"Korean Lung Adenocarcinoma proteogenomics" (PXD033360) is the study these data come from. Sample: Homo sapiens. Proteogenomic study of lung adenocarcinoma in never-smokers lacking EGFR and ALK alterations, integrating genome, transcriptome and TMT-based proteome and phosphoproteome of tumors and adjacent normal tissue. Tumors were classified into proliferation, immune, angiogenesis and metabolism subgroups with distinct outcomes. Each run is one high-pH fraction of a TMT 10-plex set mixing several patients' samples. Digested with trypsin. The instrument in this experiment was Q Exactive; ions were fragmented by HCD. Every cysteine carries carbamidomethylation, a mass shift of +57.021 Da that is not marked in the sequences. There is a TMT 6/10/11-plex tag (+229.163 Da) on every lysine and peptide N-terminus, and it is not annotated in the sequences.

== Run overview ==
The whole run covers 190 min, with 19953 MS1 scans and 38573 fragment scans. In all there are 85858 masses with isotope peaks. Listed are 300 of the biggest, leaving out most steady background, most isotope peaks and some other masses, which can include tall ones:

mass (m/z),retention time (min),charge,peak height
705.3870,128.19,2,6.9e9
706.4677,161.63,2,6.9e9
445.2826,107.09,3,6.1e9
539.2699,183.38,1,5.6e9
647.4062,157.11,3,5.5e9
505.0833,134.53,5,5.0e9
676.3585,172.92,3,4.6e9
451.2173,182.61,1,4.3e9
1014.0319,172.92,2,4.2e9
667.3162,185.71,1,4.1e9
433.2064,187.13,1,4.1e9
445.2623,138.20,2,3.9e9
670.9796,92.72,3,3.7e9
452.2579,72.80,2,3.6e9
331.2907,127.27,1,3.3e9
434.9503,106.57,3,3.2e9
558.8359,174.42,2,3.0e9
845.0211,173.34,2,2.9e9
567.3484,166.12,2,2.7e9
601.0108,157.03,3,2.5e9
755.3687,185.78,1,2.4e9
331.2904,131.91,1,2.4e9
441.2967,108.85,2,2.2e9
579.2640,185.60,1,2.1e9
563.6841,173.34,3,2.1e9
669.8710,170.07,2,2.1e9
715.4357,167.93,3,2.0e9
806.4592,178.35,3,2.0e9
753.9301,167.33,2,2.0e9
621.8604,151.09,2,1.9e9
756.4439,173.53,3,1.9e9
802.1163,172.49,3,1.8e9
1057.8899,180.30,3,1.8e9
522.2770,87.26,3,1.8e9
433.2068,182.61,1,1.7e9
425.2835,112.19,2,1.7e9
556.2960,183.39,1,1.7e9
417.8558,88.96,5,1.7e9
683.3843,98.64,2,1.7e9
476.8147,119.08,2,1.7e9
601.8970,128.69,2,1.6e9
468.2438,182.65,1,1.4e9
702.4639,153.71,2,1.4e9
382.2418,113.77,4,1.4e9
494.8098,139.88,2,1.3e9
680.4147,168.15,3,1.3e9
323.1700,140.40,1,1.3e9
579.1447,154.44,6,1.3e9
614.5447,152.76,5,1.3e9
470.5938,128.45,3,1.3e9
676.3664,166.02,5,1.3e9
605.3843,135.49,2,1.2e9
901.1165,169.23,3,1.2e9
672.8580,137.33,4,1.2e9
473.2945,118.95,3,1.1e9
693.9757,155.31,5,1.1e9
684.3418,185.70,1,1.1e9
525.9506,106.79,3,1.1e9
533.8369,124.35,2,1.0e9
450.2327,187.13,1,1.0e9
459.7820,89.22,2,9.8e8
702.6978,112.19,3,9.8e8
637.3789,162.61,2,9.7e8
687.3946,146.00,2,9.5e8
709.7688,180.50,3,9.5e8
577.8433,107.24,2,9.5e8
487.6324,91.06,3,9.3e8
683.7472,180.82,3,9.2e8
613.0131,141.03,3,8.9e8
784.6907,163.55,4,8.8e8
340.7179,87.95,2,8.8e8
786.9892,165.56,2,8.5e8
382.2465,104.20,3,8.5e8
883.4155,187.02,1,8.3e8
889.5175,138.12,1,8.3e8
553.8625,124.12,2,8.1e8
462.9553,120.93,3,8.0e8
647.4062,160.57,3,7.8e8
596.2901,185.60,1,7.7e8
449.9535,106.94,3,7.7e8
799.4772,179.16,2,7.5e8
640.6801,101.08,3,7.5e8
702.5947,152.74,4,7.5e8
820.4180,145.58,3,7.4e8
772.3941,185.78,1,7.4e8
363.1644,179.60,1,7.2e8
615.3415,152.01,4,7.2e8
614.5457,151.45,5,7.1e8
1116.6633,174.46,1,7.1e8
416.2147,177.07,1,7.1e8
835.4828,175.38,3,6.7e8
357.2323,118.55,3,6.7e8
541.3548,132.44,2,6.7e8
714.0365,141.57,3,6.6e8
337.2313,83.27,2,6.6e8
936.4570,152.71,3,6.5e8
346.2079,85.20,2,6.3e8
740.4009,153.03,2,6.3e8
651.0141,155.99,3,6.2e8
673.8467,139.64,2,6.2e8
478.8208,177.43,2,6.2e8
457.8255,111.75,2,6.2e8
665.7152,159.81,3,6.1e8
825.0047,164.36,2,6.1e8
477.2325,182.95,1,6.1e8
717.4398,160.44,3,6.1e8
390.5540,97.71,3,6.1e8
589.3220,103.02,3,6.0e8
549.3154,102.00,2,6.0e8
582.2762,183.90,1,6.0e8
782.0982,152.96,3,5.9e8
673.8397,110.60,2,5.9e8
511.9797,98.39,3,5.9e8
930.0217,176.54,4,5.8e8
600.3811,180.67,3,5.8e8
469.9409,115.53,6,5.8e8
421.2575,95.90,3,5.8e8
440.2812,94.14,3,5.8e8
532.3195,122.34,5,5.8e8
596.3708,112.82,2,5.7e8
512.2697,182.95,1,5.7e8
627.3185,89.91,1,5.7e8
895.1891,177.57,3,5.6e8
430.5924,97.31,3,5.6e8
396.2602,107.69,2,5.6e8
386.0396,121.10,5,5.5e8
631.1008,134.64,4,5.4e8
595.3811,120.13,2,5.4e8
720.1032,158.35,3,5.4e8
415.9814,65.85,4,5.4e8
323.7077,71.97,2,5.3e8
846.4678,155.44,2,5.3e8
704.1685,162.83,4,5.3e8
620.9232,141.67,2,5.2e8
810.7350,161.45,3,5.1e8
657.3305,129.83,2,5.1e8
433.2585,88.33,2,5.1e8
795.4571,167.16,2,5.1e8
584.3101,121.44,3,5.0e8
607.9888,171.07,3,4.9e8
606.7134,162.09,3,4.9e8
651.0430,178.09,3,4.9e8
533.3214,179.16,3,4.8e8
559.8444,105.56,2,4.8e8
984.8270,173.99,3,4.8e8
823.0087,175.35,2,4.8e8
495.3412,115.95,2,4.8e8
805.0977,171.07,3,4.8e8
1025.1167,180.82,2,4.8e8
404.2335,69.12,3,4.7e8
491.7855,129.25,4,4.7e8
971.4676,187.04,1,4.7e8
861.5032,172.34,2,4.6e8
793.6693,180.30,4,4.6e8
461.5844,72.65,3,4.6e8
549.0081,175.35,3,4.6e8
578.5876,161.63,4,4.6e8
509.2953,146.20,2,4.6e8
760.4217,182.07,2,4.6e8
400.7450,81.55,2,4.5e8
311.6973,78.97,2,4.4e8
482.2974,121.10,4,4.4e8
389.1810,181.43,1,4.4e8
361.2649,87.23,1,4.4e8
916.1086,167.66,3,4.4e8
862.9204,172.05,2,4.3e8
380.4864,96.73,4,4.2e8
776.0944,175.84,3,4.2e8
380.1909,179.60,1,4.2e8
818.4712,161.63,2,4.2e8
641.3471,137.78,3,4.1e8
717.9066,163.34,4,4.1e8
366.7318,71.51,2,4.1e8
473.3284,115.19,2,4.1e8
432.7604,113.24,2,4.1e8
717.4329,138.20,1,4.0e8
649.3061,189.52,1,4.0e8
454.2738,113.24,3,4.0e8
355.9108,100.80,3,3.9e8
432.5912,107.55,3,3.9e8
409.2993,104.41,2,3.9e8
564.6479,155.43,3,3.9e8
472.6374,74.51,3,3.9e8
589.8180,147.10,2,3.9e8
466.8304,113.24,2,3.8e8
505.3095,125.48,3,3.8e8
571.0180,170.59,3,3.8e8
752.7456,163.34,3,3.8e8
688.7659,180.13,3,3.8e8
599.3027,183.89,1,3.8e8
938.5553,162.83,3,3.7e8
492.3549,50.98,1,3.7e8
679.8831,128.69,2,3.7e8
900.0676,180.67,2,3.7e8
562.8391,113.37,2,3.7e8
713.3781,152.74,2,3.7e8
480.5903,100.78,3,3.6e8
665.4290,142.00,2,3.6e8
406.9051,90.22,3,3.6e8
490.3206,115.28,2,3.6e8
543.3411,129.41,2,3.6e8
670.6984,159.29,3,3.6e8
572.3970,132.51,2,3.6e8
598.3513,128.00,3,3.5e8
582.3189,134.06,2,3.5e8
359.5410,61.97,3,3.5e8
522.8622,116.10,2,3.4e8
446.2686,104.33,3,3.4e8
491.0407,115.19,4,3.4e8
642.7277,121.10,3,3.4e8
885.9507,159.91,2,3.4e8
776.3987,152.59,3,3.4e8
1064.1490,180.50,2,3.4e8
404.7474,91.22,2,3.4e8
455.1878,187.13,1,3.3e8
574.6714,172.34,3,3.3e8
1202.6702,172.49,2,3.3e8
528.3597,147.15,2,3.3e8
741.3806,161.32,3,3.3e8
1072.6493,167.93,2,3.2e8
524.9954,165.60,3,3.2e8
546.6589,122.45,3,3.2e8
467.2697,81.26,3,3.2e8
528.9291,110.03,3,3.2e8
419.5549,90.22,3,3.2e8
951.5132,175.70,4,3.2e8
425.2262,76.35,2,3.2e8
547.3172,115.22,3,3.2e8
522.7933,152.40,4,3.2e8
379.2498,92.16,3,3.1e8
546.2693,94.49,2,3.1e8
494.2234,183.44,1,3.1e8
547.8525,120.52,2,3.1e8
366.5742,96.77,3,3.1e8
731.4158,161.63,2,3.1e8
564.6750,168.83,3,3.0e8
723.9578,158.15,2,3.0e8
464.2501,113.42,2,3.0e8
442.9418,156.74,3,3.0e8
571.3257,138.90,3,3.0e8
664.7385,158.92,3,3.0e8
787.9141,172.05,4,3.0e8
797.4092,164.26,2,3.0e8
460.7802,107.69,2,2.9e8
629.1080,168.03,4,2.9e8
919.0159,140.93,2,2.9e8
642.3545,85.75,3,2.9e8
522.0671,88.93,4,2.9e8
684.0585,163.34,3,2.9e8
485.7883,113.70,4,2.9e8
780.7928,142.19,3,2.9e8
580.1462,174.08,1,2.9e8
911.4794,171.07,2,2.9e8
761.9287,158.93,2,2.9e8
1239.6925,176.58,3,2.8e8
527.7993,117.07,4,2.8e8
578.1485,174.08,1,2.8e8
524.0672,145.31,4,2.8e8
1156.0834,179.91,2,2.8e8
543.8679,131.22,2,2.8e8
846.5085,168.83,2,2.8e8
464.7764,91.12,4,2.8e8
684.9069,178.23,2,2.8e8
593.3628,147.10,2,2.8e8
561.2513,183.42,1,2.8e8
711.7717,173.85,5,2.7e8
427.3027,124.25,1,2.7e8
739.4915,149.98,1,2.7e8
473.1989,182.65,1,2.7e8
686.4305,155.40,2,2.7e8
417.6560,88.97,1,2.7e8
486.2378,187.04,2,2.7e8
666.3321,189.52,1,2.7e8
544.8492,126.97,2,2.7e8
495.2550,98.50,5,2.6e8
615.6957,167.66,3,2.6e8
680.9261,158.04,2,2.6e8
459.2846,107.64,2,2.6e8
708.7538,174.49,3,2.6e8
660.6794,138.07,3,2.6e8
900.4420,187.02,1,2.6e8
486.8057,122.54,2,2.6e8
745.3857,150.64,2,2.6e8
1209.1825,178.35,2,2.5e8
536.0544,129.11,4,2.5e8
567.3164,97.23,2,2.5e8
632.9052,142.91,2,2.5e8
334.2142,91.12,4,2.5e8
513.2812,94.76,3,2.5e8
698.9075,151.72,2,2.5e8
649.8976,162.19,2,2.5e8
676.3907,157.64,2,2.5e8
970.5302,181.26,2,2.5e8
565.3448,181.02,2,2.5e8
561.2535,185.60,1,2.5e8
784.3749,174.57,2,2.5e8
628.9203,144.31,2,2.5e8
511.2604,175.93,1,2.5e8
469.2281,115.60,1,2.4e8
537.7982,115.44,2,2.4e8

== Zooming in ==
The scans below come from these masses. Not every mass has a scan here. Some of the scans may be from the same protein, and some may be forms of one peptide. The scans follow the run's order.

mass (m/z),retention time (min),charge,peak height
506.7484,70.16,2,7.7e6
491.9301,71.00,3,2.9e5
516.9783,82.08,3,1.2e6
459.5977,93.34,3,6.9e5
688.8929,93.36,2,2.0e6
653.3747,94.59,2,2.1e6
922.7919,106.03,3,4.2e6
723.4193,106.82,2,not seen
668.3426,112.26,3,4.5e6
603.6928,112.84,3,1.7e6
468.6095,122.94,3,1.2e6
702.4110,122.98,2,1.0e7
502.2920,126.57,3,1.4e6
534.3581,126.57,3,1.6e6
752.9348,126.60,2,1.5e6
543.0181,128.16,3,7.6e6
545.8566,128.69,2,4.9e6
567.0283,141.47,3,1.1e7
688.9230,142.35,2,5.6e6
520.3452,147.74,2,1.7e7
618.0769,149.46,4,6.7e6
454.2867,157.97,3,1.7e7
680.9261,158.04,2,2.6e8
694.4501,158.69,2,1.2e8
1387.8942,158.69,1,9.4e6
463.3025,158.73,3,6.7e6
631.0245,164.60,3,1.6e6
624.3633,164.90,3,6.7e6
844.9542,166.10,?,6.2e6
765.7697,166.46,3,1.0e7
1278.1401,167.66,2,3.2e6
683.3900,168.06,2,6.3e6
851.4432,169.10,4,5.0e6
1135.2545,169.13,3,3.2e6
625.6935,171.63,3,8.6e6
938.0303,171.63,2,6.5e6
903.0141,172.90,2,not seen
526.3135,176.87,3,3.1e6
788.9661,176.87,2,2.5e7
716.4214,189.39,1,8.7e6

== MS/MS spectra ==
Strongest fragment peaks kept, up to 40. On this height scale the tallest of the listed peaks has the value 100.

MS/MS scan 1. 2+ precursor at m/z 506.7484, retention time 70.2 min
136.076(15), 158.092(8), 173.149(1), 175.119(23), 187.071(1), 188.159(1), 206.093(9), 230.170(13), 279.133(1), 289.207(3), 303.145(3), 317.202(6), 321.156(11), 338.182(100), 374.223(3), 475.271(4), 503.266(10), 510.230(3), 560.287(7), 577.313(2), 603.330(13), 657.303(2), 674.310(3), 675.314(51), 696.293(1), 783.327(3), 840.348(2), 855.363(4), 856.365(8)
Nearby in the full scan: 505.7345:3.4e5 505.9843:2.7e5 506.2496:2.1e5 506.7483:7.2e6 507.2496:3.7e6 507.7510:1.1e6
Candidate sequences:
- SGEGDYR (high)
Assigned peaks:
136.076 → immonium Y
158.092 → y1-NH3
175.119 → y1
187.071 → GE internal
230.170 → intact tag
289.207 → a1
317.202 → b1
321.156 → y2-NH3
338.182 → y2
374.223 → b2
475.271 → a3
503.266 → b3
510.230 → y4
560.287 → b4
657.303 → b5-H2O
675.314 → b5
696.293 → y6

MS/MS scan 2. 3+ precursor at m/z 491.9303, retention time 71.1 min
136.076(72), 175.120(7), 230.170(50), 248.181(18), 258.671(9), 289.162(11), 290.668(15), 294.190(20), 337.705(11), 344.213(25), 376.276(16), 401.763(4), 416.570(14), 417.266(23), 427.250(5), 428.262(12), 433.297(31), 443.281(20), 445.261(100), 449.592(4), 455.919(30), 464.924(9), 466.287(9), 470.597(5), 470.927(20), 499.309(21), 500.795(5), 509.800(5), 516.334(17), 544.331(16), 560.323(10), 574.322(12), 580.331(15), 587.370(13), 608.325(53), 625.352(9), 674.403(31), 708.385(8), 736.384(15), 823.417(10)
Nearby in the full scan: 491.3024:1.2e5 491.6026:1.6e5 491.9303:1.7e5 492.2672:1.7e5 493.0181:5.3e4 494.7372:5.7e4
Candidate sequences:
- NTYQSAM(+15.99)GK (high)
Assigned peaks:
136.076 → immonium Y
230.170 → intact tag
258.671 → y3-CH4SO²⁺
290.668 → y3²⁺
344.213 → b1
376.276 → y1
417.266 → a2
427.250 → b2-H2O
433.297 → y2
445.261 → b2
470.597 → precursor-CH4SO³⁺
516.334 → y3-CH4SO
580.331 → y3
587.370 → y4-CH4SO
608.325 → b3
674.403 → y5-CH4SO
708.385 → a4
736.384 → b4
823.417 → b5

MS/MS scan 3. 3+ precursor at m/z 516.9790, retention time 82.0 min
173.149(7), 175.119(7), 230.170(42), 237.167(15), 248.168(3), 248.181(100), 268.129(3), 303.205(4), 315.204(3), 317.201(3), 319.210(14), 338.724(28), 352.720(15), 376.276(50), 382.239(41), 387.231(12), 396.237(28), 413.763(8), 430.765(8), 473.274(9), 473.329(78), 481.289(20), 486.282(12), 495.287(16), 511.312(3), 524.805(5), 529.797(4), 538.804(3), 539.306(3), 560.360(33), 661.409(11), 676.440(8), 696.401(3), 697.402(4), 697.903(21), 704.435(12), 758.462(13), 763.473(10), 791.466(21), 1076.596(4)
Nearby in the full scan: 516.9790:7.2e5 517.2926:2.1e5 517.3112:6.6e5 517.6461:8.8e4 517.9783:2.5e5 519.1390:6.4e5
Candidate sequences:
- YLERLGDPK (medium)
Assigned peaks:
230.170 → intact tag
237.167 → y2²⁺
376.276 → y1
387.231 → b4-H2O²⁺
396.237 → b4²⁺
473.329 → y2
481.289 → b6²⁺
529.797 → b7-H2O²⁺
538.804 → b7²⁺
539.306 → b7²⁺ isotope
758.462 → y5
763.473 → a4
791.466 → b4
1076.596 → b7

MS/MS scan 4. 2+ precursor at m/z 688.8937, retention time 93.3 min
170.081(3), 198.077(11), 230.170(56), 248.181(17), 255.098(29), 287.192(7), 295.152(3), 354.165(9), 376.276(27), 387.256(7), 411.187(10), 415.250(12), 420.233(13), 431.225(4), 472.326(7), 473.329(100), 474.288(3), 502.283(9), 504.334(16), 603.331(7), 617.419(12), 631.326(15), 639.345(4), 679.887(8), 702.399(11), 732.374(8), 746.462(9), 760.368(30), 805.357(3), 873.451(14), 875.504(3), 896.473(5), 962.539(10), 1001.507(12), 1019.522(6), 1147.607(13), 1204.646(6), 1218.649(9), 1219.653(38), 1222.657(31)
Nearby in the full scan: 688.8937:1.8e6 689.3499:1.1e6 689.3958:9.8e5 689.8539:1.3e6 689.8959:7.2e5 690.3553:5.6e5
Candidate sequences:
- GQSEEIQK (high)
Assigned peaks:
230.170 → intact tag
287.192 → b1
376.276 → y1
387.256 → a2
415.250 → b2
474.288 → a3
502.283 → b3
504.334 → y2
603.331 → a4
617.419 → y3
631.326 → b4
679.887 → precursor-H2O²⁺
732.374 → a5
746.462 → y4
760.368 → b5
873.451 → b6
875.504 → y5
962.539 → y6
1001.507 → b7

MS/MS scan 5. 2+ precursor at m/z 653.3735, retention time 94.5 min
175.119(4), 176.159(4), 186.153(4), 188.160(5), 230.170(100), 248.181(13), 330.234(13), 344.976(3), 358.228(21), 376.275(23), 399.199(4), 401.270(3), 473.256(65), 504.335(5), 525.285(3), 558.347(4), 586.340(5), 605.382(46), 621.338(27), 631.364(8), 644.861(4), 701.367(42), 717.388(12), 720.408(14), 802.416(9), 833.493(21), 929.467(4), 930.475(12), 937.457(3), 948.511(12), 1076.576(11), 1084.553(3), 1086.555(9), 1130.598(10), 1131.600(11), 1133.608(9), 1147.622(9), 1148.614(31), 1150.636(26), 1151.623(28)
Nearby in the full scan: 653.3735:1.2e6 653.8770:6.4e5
Candidate sequences:
- QDIDTQK (high)
Assigned peaks:
230.170 → intact tag
330.234 → a1
358.228 → b1
376.275 → y1
473.256 → b2
504.335 → y2
558.347 → a3
586.340 → b3
605.382 → y3
644.861 → precursor-NH3²⁺
701.367 → b4
720.408 → y4
802.416 → b5
833.493 → y5
930.475 → b6
948.511 → y6

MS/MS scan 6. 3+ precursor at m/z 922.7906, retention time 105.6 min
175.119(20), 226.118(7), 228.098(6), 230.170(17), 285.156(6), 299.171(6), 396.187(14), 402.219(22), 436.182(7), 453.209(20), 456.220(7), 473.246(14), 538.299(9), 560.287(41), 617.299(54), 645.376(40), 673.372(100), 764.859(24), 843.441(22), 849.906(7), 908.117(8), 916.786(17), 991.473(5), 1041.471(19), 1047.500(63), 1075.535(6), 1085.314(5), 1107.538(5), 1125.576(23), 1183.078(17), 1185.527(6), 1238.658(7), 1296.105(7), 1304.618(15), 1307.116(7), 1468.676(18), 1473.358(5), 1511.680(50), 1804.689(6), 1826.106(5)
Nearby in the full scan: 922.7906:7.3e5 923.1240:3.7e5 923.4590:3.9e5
Candidate sequences:
- GDTGLP(+15.99)GPQGIP(+15.99)GGVGSP(+15.99)GRDGSP(+15.99)GQR (low)
Assigned peaks:
175.119 → y1
226.118 → PQ internal
228.098 → P(+15.99)GG internal
230.170 → intact tag
299.171 → QGI internal
396.187 → P(+15.99)GPQ internal
402.219 → b2
453.209 → P(+15.99)GPQG internal
456.220 → y4-NH3
473.246 → y4
560.287 → b4
617.299 → y6
645.376 → a5
673.372 → b5
764.859 → y16²⁺
843.441 → b7
849.906 → y18²⁺
916.786 → precursor-H2O³⁺
1041.471 → y10-NH3
1047.500 → y22²⁺
1075.535 → b21²⁺
1125.576 → b10
1183.078 → y25²⁺
1185.527 → y12-NH3
1238.658 → b11
1511.680 → y16-NH3

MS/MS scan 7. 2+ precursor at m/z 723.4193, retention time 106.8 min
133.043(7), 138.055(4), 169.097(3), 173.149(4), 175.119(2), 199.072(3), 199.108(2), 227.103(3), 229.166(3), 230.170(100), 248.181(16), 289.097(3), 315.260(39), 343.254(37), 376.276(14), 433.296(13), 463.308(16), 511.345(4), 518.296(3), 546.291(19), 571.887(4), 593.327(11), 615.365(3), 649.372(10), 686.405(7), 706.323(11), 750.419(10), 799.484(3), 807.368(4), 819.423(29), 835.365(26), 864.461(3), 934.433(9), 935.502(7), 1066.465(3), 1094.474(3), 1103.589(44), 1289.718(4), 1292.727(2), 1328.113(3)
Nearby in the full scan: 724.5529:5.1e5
Candidate sequences:
- IPAANTGESK (high)
Assigned peaks:
230.170 → intact tag
315.260 → a1
343.254 → b1
376.276 → y1
463.308 → y2
511.345 → b3
649.372 → y4
750.419 → y5
864.461 → y6
935.502 → y7
1103.589 → y9

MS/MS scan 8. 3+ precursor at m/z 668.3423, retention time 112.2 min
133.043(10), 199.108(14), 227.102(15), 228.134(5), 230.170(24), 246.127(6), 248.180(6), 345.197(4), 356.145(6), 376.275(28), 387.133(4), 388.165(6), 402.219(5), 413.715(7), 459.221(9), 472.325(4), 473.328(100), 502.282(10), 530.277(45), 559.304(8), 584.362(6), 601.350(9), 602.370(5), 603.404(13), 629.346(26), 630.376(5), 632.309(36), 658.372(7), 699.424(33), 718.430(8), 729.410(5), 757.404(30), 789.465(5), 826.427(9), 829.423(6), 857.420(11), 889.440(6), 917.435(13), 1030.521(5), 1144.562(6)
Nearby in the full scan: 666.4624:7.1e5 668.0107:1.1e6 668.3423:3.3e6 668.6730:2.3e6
Candidate sequences:
- DGQVQCLNCPEPK (high)
Assigned peaks:
133.043 → immonium C(cam)
199.108 → PE-CO internal
227.102 → PE internal
228.134 → QV internal
230.170 → intact tag
345.197 → b1
376.275 → y1
387.133 → CPE internal
388.165 → VQC internal
402.219 → b2
473.328 → y2
502.282 → a3
530.277 → b3
584.362 → y3-H2O
601.350 → a4
602.370 → y3
629.346 → b4
699.424 → y4
729.410 → a5
757.404 → b5
889.440 → a6
917.435 → b6
1030.521 → b7
1144.562 → b8
Further peaks fit a co-eluting peptide: EASDPQPEEADGGLK/3 at m/z 667.68, with y4 603.404, b4 632.309, y5 718.430, y6 789.465, b6 857.420

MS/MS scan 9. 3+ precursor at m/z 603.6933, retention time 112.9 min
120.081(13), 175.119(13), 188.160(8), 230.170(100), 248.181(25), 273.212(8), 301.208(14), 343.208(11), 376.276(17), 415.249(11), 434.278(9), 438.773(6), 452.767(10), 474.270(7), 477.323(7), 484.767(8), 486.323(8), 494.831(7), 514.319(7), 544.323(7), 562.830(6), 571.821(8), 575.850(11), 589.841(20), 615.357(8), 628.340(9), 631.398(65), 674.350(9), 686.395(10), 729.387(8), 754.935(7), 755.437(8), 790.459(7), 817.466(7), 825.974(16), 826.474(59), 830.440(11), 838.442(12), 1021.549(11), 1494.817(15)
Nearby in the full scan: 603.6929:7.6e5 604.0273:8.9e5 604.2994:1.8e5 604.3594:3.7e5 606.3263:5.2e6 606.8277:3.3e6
Candidate sequences:
- AGGVCFKPGTK (high)
Assigned peaks:
120.081 → immonium F
230.170 → intact tag
273.212 → a1
301.208 → b1
376.276 → y1
415.249 → b3
477.323 → y2
486.323 → y5-NH3²⁺
494.831 → y5²⁺
514.319 → b4
589.841 → b7²⁺
631.398 → y4
674.350 → b5
754.935 → y10²⁺
755.437 → y10²⁺ isotope

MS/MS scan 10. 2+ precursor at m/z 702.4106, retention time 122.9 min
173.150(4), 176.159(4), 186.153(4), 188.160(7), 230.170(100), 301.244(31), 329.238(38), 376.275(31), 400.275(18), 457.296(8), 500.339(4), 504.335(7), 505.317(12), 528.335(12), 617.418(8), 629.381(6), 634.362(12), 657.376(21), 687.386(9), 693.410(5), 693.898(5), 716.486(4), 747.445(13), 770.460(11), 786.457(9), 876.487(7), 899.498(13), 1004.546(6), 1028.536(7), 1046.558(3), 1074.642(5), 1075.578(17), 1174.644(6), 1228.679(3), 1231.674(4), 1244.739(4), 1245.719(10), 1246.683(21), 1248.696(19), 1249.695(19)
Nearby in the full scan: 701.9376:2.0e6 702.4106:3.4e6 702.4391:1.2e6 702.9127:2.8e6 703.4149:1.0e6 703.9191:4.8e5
Candidate sequences:
- VAQELEEK (high)
Assigned peaks:
230.170 → intact tag
301.244 → a1
329.238 → b1
376.275 → y1
400.275 → b2
500.339 → a3
505.317 → y2
528.335 → b3
629.381 → a4
634.362 → y3
657.376 → b4
693.410 → precursor-H2O²⁺
693.898 → precursor-NH3²⁺
747.445 → y4
770.460 → b5
876.487 → y5
899.498 → b6
1004.546 → y6
1028.536 → b7
1075.578 → y7
Further peaks fit a co-eluting peptide: VQTEVLQK/2 at m/z 701.94, with b2 457.296, y2 504.335, y3 617.418, b4 687.386, y4 716.486, b5 786.457, y7 1074.642

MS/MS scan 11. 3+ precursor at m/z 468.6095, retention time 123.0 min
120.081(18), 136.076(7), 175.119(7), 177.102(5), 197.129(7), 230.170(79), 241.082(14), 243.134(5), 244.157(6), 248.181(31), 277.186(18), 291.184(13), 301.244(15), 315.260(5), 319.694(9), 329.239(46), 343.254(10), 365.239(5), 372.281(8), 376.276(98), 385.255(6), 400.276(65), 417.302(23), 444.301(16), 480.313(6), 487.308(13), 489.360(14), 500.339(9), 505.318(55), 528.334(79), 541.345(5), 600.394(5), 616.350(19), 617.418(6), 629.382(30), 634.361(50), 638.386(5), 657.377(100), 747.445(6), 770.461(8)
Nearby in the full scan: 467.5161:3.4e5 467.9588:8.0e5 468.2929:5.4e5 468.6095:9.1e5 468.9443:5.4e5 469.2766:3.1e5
The same neutral mass as scan 10, at another charge and at about the same time. Shared peaks include scan 10's b2, b3, b4, b5, y1, y2, y3 and y4.
Candidate sequences:
- VAQELEEK (high)
Assigned peaks:
230.170 → intact tag
243.134 → EL internal
244.157 → y2-H2O²⁺
301.244 → a1
329.239 → b1
372.281 → a2
376.276 → y1
400.276 → b2
487.308 → y2-H2O
500.339 → a3
505.318 → y2
528.334 → b3
616.350 → y3-H2O
629.382 → a4
634.361 → y3
657.377 → b4
747.445 → y4
770.461 → b5

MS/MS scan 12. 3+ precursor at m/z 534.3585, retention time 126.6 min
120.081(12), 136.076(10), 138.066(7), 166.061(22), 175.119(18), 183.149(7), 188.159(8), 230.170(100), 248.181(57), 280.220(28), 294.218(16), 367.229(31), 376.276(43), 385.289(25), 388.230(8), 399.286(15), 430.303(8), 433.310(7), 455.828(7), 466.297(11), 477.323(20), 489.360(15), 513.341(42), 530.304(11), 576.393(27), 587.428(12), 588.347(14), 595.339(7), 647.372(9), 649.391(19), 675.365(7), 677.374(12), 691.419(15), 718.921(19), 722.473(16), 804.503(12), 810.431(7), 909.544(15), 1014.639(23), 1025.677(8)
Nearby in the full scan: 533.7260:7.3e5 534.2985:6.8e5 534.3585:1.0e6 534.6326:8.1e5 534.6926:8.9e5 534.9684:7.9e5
Candidate sequences:
- KPILDVTK (fairly high)
Assigned peaks:
230.170 → intact tag
294.218 → b1²⁺
376.276 → y1
399.286 → b3²⁺
455.828 → b4²⁺
477.323 → y2
513.341 → b5²⁺
576.393 → y3
587.428 → b1
691.419 → y4
804.503 → y5
1014.639 → y7
1025.677 → b5
Further peaks fit a co-eluting peptide: HVETNLFNIQR/3 at m/z 533.96, with y1 175.119, b2 466.297, y4 530.304, b3 595.339, y5 677.374, b5 810.431

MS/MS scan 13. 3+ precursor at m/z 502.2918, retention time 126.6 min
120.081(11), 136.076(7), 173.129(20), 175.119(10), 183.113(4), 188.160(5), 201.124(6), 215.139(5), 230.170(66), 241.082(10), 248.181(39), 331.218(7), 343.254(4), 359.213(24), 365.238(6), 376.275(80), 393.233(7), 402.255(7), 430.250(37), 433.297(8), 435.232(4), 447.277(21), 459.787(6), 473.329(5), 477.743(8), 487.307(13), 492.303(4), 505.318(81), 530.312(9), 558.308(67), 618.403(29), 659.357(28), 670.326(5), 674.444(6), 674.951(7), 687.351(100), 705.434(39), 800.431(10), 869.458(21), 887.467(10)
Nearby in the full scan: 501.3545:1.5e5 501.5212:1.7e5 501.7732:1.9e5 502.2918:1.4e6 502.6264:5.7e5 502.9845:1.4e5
Candidate sequences:
- EAQELSLEK (high)
Assigned peaks:
173.129 → LS-CO internal
183.113 → LS-H2O internal
201.124 → LS internal
230.170 → intact tag
331.218 → a1
359.213 → b1
376.275 → y1
402.255 → a2
430.250 → b2
487.307 → y2-H2O
505.318 → y2
530.312 → a3
558.308 → b3
618.403 → y3
659.357 → a4
670.326 → b4-NH3
687.351 → b4
705.434 → y4
800.431 → b5
869.458 → b6-H2O
887.467 → b6

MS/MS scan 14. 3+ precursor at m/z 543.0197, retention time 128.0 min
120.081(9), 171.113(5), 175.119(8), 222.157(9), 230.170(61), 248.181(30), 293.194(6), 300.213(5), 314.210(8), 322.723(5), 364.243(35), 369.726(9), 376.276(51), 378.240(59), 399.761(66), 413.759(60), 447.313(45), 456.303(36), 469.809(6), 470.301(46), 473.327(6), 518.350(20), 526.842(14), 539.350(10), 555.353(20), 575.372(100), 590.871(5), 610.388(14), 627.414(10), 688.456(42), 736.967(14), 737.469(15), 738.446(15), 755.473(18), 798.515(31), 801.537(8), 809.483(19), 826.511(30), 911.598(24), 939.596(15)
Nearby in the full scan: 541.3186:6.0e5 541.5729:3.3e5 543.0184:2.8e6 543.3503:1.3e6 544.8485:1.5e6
Candidate sequences:
- RLGAQALLGAAK (high)
Assigned peaks:
171.113 → LG internal
230.170 → intact tag
314.210 → b4²⁺
369.726 → b5-NH3²⁺
376.276 → y1
378.240 → b5²⁺
413.759 → b6²⁺
447.313 → y2
470.301 → b7²⁺
518.350 → y3
526.842 → b8²⁺
539.350 → b3-NH3
555.353 → b9²⁺
575.372 → y4
590.871 → b10²⁺
610.388 → b4-NH3
627.414 → b4
688.456 → y5
737.469 → b5-H2O
738.446 → b5-NH3
755.473 → b5
798.515 → a6
801.537 → y6
809.483 → b6-NH3
826.511 → b6
911.598 → a7
939.596 → b7

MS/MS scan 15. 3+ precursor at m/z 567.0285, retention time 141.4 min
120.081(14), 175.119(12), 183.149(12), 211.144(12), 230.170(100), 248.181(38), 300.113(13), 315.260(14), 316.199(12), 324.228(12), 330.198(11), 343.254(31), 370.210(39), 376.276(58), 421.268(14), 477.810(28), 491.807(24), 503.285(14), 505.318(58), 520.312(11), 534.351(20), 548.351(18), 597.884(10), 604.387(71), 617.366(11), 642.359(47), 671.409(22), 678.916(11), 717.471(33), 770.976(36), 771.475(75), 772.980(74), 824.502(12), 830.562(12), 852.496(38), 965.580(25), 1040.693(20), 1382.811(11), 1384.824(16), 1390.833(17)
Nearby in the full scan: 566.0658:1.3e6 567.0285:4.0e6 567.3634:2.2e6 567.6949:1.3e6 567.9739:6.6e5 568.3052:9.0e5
Candidate sequences:
- ICRPLLIVEK (high)
Assigned peaks:
183.149 → PL-CO internal
211.144 → PL internal
230.170 → intact tag
315.260 → a1
324.228 → PLL internal
330.198 → b3²⁺
343.254 → b1
370.210 → b4-NH3²⁺
376.276 → y1
491.807 → b6²⁺
503.285 → b2
505.318 → y2
548.351 → b7²⁺
597.884 → b8²⁺
604.387 → y3
642.359 → b3-NH3
678.916 → y9²⁺
717.471 → y4
830.562 → y5
852.496 → b5-NH3
965.580 → b6-NH3
1040.693 → y7

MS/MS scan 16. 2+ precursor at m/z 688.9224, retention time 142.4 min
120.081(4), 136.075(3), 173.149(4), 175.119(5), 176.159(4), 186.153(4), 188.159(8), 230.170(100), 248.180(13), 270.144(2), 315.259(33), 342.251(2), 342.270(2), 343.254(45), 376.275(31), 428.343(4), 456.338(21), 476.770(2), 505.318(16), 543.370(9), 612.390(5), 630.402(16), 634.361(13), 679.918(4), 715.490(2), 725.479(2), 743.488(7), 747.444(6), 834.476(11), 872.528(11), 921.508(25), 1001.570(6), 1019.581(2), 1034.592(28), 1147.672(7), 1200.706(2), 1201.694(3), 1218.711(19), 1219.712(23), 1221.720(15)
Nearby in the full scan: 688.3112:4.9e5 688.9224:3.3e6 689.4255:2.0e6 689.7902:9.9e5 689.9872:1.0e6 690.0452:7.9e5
Candidate sequences:
- IISSIEQ(+0.98)K (high)
Assigned peaks:
230.170 → intact tag
315.259 → a1
343.254 → b1
376.275 → y1
428.343 → a2
456.338 → b2
505.318 → y2
543.370 → b3
612.390 → b4-H2O
630.402 → b4
634.361 → y3
679.918 → precursor-H2O²⁺
715.490 → a5
725.479 → b5-H2O
743.488 → b5
747.444 → y4
834.476 → y5
872.528 → b6
921.508 → y6
1001.570 → b7
1034.592 → y7

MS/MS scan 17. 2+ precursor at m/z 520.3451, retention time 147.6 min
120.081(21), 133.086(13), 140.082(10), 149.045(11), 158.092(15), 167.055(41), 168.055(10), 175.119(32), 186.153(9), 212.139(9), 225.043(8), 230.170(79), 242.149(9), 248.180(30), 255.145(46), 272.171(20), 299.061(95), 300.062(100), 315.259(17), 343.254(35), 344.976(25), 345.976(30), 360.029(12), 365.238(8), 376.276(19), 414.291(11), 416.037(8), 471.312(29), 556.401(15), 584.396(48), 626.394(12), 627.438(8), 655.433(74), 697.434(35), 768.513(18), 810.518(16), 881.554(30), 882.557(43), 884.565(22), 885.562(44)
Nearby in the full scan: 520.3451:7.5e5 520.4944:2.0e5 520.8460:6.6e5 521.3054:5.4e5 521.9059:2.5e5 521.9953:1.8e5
Candidate sequences:
- LAGLALPR (high)
Assigned peaks:
158.092 → y1-NH3
175.119 → y1
230.170 → intact tag
242.149 → AGL internal
255.145 → y2-NH3
272.171 → y2
315.259 → a1
343.254 → b1
414.291 → b2
471.312 → b3
556.401 → a4
584.396 → b4
626.394 → y6
627.438 → a5
655.433 → b5
697.434 → y7
768.513 → b6

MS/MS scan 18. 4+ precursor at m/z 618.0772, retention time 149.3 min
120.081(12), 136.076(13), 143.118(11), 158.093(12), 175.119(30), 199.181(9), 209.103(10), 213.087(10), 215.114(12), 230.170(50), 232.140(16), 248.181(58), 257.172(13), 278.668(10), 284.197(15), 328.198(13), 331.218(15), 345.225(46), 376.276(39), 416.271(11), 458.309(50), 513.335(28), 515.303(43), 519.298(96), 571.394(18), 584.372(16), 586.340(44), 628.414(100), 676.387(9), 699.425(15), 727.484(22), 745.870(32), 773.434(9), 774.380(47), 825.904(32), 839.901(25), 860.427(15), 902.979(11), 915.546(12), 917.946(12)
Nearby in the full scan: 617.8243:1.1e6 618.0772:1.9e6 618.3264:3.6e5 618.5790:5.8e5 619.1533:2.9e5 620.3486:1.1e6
Candidate sequences:
- TSM(+15.99)TEEYRVPDGMVGLIIGR (fairly high)
Assigned peaks:
136.076 → immonium Y
158.093 → y1-NH3
175.119 → y1
215.114 → y2-NH3
230.170 → intact tag
232.140 → y2
284.197 → GLI internal
328.198 → y3-NH3
331.218 → b1
345.225 → y3
458.309 → y4
571.394 → y5
628.414 → y6
727.484 → y7
773.434 → y14²⁺
860.427 → b6-CH4SO
915.546 → y9

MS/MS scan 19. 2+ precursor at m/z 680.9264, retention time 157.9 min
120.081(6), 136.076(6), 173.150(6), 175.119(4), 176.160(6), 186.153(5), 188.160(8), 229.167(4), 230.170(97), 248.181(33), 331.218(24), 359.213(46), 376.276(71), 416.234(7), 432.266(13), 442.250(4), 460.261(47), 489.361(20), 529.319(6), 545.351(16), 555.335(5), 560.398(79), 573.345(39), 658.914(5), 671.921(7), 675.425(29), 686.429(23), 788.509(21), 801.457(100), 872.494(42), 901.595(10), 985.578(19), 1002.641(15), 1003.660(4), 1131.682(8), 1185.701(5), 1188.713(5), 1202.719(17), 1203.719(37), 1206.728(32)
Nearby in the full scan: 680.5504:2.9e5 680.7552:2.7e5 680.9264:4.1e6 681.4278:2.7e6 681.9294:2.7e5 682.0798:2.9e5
Candidate sequences:
- ETLLDAIK (high)
Assigned peaks:
230.170 → intact tag
331.218 → a1
359.213 → b1
376.276 → y1
432.266 → a2
442.250 → b2-H2O
460.261 → b2
489.361 → y2
545.351 → a3
555.335 → b3-H2O
560.398 → y3
573.345 → b3
671.921 → precursor-H2O²⁺
675.425 → y4
686.429 → b4
788.509 → y5
801.457 → b5
872.494 → b6
901.595 → y6
985.578 → b7
1002.641 → y7

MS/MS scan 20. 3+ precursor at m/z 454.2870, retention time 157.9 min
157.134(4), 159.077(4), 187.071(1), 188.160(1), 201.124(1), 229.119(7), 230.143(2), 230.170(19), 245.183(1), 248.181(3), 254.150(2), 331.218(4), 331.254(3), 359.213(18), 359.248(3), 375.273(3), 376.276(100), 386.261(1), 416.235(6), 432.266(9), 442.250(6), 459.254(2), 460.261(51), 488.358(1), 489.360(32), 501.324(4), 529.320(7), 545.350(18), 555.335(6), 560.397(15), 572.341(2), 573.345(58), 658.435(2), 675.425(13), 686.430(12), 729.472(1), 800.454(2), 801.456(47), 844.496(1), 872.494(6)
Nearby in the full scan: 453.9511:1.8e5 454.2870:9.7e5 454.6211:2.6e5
The same neutral mass as scan 19, in a different charge state and at about the same time. The peaks in common include that scan's b3, b4, b5, b6, y1, y2, y3 and y4.
Candidate sequences:
- ETLLDAIK (high)
Assigned peaks:
159.077 → DA-CO internal
187.071 → DA internal
201.124 → LD-CO internal
229.119 → LD internal
230.170 → intact tag
245.183 → y2²⁺
331.218 → a1
359.213 → b1
359.248 → y1-NH3
376.276 → y1
432.266 → a2
442.250 → b2-H2O
460.261 → b2
489.360 → y2
545.350 → a3
555.335 → b3-H2O
560.397 → y3
573.345 → b3
658.435 → a4
675.425 → y4
686.430 → b4
801.456 → b5
844.496 → a6
872.494 → b6

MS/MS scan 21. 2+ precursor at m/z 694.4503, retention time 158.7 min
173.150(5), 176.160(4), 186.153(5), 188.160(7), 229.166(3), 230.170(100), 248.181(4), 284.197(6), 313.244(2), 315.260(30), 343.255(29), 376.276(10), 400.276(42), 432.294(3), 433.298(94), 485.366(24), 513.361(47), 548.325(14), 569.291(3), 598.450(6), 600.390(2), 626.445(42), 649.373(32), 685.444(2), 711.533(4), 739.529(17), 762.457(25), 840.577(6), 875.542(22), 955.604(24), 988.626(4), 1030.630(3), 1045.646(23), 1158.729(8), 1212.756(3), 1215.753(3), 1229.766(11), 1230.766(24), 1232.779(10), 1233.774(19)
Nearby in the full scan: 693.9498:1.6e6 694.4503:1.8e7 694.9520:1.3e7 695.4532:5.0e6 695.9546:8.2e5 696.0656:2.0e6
Candidate sequences:
- IGILITDGK (high)
Assigned peaks:
230.170 → intact tag
284.197 → GIL internal
315.260 → a1
343.255 → b1
376.276 → y1
400.276 → b2
433.298 → y2
485.366 → a3
513.361 → b3
548.325 → y3
598.450 → a4
626.445 → b4
649.373 → y4
685.444 → precursor-H2O²⁺
711.533 → a5
739.529 → b5
762.457 → y5
840.577 → b6
875.542 → y6
955.604 → b7
988.626 → y7
1045.646 → y8

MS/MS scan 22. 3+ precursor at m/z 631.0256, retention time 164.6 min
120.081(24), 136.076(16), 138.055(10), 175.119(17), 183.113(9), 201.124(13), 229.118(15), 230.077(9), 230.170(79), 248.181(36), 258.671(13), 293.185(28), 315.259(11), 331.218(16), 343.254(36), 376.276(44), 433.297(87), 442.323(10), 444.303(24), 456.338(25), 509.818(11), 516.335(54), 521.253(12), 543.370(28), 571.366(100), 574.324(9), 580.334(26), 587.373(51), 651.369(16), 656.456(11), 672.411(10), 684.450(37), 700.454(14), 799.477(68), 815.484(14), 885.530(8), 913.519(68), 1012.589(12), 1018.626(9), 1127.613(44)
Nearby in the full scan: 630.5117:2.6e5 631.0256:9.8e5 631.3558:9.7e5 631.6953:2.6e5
Candidate sequences:
- ILDIDNVDLAM(+15.99)GK (high)
Assigned peaks:
201.124 → LD-CO internal
229.118 → LD internal
230.077 → DN internal
230.170 → intact tag
315.259 → a1
343.254 → b1
376.276 → y1
433.297 → y2
456.338 → b2
516.335 → y3-CH4SO
543.370 → a3
571.366 → b3
580.334 → y3
587.373 → y4-CH4SO
651.369 → y4
656.456 → a4
684.450 → b4
700.454 → y5-CH4SO
799.477 → b5
815.484 → y6-CH4SO
885.530 → a6
913.519 → b6
1012.589 → b7
1127.613 → b8

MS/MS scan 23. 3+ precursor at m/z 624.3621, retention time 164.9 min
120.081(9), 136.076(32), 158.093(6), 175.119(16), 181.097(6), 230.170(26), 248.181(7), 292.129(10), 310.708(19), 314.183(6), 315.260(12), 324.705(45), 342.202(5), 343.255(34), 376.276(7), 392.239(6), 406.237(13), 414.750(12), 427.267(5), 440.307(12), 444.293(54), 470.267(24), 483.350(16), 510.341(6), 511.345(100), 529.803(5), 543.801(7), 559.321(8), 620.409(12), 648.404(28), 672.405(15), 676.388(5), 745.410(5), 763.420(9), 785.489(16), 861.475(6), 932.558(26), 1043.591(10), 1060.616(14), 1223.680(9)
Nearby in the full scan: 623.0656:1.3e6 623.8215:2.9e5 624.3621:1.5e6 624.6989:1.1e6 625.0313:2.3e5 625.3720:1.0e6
Candidate sequences:
- LPAHYQFLLDLGVR (high)
Assigned peaks:
120.081 → immonium F
136.076 → immonium Y
158.093 → y1-NH3
175.119 → y1
230.170 → intact tag
292.129 → YQ internal
314.183 → y3-NH3
315.260 → a1
324.705 → b4²⁺
342.202 → LLD internal
343.255 → b1
406.237 → b5²⁺
427.267 → y4-NH3
440.307 → b2
444.293 → y4
470.267 → b6²⁺
483.350 → a3
511.345 → b3
543.801 → b7²⁺
559.321 → y5
620.409 → a4
648.404 → b4
672.405 → y6
785.489 → y7
932.558 → y8
1043.591 → y9-NH3
1060.616 → y9
1223.680 → y10

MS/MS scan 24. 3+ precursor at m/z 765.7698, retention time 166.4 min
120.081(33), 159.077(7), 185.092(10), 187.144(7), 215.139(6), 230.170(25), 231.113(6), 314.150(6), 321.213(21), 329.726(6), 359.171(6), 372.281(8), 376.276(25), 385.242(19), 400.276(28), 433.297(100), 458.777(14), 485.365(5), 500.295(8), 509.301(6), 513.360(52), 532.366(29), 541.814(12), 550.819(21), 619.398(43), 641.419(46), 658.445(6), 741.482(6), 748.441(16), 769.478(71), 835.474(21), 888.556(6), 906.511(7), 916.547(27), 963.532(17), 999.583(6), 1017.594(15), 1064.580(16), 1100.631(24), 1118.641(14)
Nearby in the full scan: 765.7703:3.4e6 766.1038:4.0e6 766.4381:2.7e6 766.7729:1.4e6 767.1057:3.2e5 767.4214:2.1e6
Candidate sequences:
- GLIQQFTTITGASESVGK (high)
Assigned peaks:
120.081 → immonium F
159.077 → TG internal
187.144 → TI-CO internal
215.139 → TI internal
230.170 → intact tag
372.281 → a2
376.276 → y1
400.276 → b2
433.297 → y2
485.365 → a3
513.360 → b3
532.366 → y3
619.398 → y4
641.419 → b4
741.482 → a5
748.441 → y5
769.478 → b5
835.474 → y6
888.556 → a6
906.511 → y7
916.547 → b6
963.532 → y8
999.583 → b7-H2O
1017.594 → b7
1064.580 → y9
1100.631 → b8-H2O
1118.641 → b8

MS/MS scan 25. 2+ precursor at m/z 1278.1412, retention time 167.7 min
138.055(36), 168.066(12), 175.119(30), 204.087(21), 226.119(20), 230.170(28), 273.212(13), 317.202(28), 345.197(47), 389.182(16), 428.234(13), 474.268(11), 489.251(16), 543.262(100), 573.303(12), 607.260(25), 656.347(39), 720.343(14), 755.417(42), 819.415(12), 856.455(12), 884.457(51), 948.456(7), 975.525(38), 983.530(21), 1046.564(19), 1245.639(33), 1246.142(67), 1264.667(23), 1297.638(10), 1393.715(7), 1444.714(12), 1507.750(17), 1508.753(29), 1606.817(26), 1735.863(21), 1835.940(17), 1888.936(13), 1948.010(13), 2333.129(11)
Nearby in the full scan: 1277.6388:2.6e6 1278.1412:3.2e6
Candidate sequences:
- DM(+15.99)DLVEVNEAFAPQYLAVER with an M+1 precursor (high)
Assigned peaks:
175.119 → y1
230.170 → intact tag
317.202 → a1
345.197 → b1
389.182 → PQY internal
428.234 → b2-CH4SO
474.268 → y4
543.262 → b3-CH4SO
573.303 → PQYLA internal
607.260 → b3
656.347 → b4-CH4SO
720.343 → b4
755.417 → b5-CH4SO
819.415 → b5
884.457 → b6-CH4SO
948.456 → b6
975.525 → y8
983.530 → b7-CH4SO
1046.564 → y9
1245.639 → precursor-CH4SO²⁺
1246.142 → precursor-CH4SO²⁺ isotope
1264.667 → y11
1393.715 → y12
1444.714 → b11-CH4SO
1507.750 → y13
1508.753 → y13 isotope
1606.817 → y14
1735.863 → y15
1948.010 → y17

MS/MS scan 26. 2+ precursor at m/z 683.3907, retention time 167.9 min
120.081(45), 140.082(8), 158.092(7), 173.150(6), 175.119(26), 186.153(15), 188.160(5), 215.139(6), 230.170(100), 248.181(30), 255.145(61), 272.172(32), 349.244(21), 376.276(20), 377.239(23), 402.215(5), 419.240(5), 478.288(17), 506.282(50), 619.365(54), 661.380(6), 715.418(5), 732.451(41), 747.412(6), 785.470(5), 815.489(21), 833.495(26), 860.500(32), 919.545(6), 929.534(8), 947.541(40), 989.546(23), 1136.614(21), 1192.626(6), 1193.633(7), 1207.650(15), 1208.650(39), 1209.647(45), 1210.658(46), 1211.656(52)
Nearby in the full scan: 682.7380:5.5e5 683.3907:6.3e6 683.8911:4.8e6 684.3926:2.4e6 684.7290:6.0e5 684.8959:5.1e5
Candidate sequences:
- FELLTNFPR (high)
Assigned peaks:
120.081 → immonium F
158.092 → y1-NH3
175.119 → y1
215.139 → LT internal
230.170 → intact tag
255.145 → y2-NH3
272.172 → y2
349.244 → a1
377.239 → b1
402.215 → y3-NH3
419.240 → y3
478.288 → a2
506.282 → b2
619.365 → b3
732.451 → b4
747.412 → y6
815.489 → b5-H2O
833.495 → b5
860.500 → y7
919.545 → a6
929.534 → b6-H2O
947.541 → b6
989.546 → y8

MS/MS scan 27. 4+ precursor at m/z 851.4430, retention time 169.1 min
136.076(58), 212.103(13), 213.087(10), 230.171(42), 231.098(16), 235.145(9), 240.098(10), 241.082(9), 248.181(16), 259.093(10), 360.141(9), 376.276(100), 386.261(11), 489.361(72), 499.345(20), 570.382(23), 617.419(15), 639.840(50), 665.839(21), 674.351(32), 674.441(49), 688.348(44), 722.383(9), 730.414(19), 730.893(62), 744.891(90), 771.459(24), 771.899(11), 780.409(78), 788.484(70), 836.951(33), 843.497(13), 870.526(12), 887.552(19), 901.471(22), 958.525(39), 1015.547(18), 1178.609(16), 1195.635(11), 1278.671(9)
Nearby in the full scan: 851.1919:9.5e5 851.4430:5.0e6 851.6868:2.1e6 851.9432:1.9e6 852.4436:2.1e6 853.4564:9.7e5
Candidate sequences:
- GVLACLDGYM(+15.99)NIALEQTEEYVNGQLK (fairly high)
Assigned peaks:
136.076 → immonium Y
213.087 → TE-H2O internal
230.171 → intact tag
231.098 → TE internal
241.082 → EE-H2O internal
259.093 → EE internal
360.141 → TEE internal
376.276 → y1
386.261 → b2
489.361 → y2
499.345 → b3
570.382 → b4
617.419 → y3
674.441 → y4
730.414 → b5
771.459 → y5-NH3
788.484 → y5
843.497 → b6
870.526 → y6-NH3
887.552 → y6
958.525 → b7
1015.547 → b8
1178.609 → b9

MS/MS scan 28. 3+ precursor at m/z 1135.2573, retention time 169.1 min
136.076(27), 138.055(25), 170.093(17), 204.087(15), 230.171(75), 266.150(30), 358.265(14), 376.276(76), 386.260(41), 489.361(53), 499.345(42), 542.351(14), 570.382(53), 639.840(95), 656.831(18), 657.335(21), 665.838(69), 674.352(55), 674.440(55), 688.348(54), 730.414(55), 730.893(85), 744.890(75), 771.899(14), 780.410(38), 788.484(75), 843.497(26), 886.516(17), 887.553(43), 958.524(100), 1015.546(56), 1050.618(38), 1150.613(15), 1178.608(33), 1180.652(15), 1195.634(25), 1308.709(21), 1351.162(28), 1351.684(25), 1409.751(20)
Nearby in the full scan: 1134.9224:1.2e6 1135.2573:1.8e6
Candidate sequences:
- GVLACLDGYM(+15.99)NIALEQTEEYVNGQLK with an M+1 precursor (fairly high)
Assigned peaks:
136.076 → immonium Y
230.171 → intact tag
358.265 → a2
376.276 → y1
386.260 → b2
489.361 → y2
499.345 → b3
570.382 → b4
674.440 → y4
730.414 → b5
788.484 → y5
843.497 → b6
887.553 → y6
958.524 → b7
1015.546 → b8
1050.618 → y7
1150.613 → a9
1178.608 → b9
1308.709 → y9
1409.751 → y10

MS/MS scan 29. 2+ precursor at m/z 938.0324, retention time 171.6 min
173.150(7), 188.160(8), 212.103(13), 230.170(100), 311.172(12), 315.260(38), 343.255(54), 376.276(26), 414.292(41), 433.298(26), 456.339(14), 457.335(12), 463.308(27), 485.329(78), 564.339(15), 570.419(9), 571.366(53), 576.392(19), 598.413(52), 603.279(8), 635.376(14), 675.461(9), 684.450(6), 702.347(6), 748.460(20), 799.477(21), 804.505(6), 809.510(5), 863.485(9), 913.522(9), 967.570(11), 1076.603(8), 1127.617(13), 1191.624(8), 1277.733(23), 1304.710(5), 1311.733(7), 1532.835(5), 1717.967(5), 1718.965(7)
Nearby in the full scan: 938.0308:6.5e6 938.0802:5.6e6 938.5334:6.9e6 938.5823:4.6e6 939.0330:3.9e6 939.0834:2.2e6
Compared with scan 22, this peptide measures about 16.00 Da lighter. The peaks in common include that scan's b2, b3, b4, b5, b6, b8, y1 and y2. Shifted by that mass: scan 22's y3 to 564.339, y4 to 635.376.
Candidate sequences:
- ILDIDNVDLAMGK (high)
Assigned peaks:
230.170 → intact tag
315.260 → a1
343.255 → b1
376.276 → y1
433.298 → y2
456.339 → b2
564.339 → y3
571.366 → b3
635.376 → y4
684.450 → b4
748.460 → y5
799.477 → b5
863.485 → y6
913.522 → b6
1076.603 → y8
1127.617 → b8
1191.624 → y9
1304.710 → y10
1311.733 → b10
1532.835 → y12

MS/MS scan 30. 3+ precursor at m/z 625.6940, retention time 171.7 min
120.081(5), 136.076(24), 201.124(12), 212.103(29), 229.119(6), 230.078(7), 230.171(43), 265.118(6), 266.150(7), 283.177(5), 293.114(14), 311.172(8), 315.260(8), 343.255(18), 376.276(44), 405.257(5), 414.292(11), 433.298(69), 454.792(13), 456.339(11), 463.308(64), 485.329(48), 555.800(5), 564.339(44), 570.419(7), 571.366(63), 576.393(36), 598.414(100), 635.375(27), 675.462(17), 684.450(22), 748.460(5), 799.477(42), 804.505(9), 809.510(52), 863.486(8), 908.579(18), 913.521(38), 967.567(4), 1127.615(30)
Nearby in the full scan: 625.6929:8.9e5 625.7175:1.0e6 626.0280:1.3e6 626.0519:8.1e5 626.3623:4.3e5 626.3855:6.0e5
Same neutral mass as scan 29, at another charge and at about the same time. The peaks in common include that scan's b6, b8, y1, y2, y3, y4, y5 and y6.
Candidate sequences:
- ILDIDNVDLAMGK (high)
Assigned peaks:
201.124 → LD-CO internal
229.119 → LD internal
230.078 → DN internal
230.171 → intact tag
315.260 → a1
343.255 → b1
376.276 → y1
433.298 → y2
456.339 → b2
564.339 → y3
571.366 → b3
635.375 → y4
684.450 → b4
748.460 → y5
799.477 → b5
863.486 → y6
913.521 → b6
1127.615 → b8
Further peaks fit a co-eluting peptide: LAALPNVYEVISK/3 at m/z 625.72, with b2 414.292, y2 463.308, b3 485.329, y3 576.393, b4 598.414, y4 675.462, y5 804.505, b6 809.510, b7 908.579, y6 967.567

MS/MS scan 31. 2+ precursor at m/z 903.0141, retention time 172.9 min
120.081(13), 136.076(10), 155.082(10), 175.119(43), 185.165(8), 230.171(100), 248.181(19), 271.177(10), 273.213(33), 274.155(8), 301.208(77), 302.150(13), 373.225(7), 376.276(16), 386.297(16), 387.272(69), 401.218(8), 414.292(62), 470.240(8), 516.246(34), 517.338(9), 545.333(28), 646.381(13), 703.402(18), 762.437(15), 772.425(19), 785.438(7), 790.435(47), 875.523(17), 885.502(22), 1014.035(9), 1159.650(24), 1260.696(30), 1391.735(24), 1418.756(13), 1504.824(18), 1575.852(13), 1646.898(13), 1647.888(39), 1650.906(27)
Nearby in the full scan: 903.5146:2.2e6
Candidate sequences:
- ALMTGSLPGFVDVIR (high)
Assigned peaks:
120.081 → immonium F
155.082 → PG internal
175.119 → y1
230.171 → intact tag
271.177 → y2-NH3
273.213 → a1
301.208 → b1
302.150 → PGF internal
386.297 → a2
387.272 → y3
401.218 → PGFV internal
414.292 → b2
516.246 → PGFVD internal
517.338 → a3
545.333 → b3
646.381 → b4
703.402 → b5
762.437 → a6
772.425 → b6-H2O
790.435 → b6
885.502 → b7-H2O
1159.650 → y11
1260.696 → y12
1391.735 → y13
1418.756 → b12
1504.824 → y14

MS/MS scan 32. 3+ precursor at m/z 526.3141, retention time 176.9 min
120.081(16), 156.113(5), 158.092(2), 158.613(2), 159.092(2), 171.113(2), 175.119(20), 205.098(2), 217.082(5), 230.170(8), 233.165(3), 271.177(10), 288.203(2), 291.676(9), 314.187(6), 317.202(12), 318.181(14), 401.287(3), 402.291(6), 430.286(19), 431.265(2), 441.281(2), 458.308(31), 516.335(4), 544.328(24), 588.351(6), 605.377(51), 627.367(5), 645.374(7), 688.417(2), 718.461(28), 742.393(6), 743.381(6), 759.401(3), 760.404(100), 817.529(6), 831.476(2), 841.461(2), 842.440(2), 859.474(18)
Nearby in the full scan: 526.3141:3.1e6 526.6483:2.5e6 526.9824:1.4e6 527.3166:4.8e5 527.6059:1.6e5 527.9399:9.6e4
Candidate sequences:
- SLNTDVLFGLLR (high)
Assigned peaks:
120.081 → immonium F
158.092 → y1-NH3
171.113 → GL internal
175.119 → y1
205.098 → FG internal
217.082 → TD internal
230.170 → intact tag
271.177 → y2-NH3
288.203 → y2
317.202 → b1
318.181 → LFG internal
401.287 → y3
402.291 → a2
430.286 → b2
431.265 → LFGL internal
441.281 → y4-NH3
458.308 → y4
516.335 → a3
544.328 → b3
588.351 → y5-NH3
605.377 → y5
627.367 → b4-H2O
645.374 → b4
718.461 → y6
742.393 → b5-H2O
743.381 → b5-NH3
760.404 → b5
817.529 → y7
831.476 → a6
841.461 → b6-H2O
842.440 → b6-NH3
859.474 → b6

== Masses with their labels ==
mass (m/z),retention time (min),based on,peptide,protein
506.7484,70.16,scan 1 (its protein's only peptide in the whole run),SGEGDYR,P4HA2 (rests on one peptide)
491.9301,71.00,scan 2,NTYQSAM(+15.99)GK,POLR2B
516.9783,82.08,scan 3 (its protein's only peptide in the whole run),YLERLGDPK (uncertain),"ALG13, if the peptide is right (rests on one peptide)"
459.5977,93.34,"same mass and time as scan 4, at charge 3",GQSEEIQK,RPL24
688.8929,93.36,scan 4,GQSEEIQK,RPL24
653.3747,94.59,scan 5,QDIDTQK,RAD50
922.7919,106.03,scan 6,GDTGLP(+15.99)GPQGIP(+15.99)GGVGSP(+15.99)GRDGSP(+15.99)GQR (only a guess),"COL14A1, if the peptide is right"
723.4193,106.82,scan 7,IPAANTGESK,YWHAE
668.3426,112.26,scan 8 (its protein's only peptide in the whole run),DGQVQCLNCPEPK,RNF14 (rests on one peptide)
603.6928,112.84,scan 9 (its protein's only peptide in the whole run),AGGVCFKPGTK,MGAT3 (rests on one peptide)
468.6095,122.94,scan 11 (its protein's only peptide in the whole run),VAQELEEK,APOL1 (rests on one peptide)
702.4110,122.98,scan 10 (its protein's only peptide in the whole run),VAQELEEK,APOL1 (rests on one peptide)
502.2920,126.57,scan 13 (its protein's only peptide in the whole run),EAQELSLEK,TRABD (rests on one peptide)
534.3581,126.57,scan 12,KPILDVTK,-
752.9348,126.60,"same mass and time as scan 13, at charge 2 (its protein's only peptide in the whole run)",EAQELSLEK,TRABD (rests on one peptide)
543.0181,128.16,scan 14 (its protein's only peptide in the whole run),RLGAQALLGAAK,PYCR1 (rests on one peptide)
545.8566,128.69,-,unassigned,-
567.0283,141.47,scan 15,ICRPLLIVEK,POLR2B
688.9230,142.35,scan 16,IISSIEQ(+0.98)K,YWHAE
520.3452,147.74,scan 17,LAGLALPR,DUSP23
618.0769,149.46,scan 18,TSM(+15.99)TEEYRVPDGMVGLIIGR,KHSRP
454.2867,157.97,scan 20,ETLLDAIK,COL14A1
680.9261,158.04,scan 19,ETLLDAIK,COL14A1
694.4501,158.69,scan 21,IGILITDGK,COL14A1
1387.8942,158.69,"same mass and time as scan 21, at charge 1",IGILITDGK,COL14A1
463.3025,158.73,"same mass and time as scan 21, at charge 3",IGILITDGK,COL14A1
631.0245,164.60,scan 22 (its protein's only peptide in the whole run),ILDIDNVDLAM(+15.99)GK,TIMM44 (rests on one peptide)
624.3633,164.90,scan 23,LPAHYQFLLDLGVR,DUSP23
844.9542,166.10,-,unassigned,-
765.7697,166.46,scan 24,GLIQQFTTITGASESVGK,UBXN7
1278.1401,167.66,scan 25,DM(+15.99)DLVEVNEAFAPQYLAVER with an M+1 precursor,ACAA2
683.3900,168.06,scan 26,FELLTNFPR,UBXN7
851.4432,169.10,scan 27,GVLACLDGYM(+15.99)NIALEQTEEYVNGQLK,LSM6
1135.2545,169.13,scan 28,GVLACLDGYM(+15.99)NIALEQTEEYVNGQLK with an M+1 precursor,LSM6
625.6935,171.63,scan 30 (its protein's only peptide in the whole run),ILDIDNVDLAMGK,TIMM44 (rests on one peptide)
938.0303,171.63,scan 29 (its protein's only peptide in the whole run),ILDIDNVDLAMGK,TIMM44 (rests on one peptide)
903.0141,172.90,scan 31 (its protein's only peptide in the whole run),ALMTGSLPGFVDVIR,PIGG (rests on one peptide)
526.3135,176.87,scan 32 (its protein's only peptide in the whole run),SLNTDVLFGLLR,DHX38 (rests on one peptide)
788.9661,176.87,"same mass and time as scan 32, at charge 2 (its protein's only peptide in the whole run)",SLNTDVLFGLLR,DHX38 (rests on one peptide)
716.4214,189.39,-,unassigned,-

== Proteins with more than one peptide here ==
- Scans 2 and 15: 2 peptides of DNA-directed RNA polymerase II subunit RPB2 (POLR2B, P30876). These scans cover residues 621-630 and 722-730 of its 1174 residues.
- Scans 7 and 16: 2 peptides of 14-3-3 protein epsilon (YWHAE, P62258). These scans cover residues 62-69 and 109-118 of its 255 residues.
- Scans 17 and 23: 2 peptides of Dual specificity protein phosphatase 23 (DUSP23, Q9BVJ7). These scans cover residues 16-37 of its 150 residues.
- Scans 19, 20 and 21: 2 peptides of Collagen alpha-1(XIV) chain (COL14A1, Q05707). These scans cover residues 262-270 and 1094-1101 of its 1796 residues. Scan 6 may belong here too.
- Scans 24 and 26: 2 peptides of UBX domain-containing protein 7 (UBXN7, O94888). These scans cover residues 15-32 and 452-460 of its 489 residues.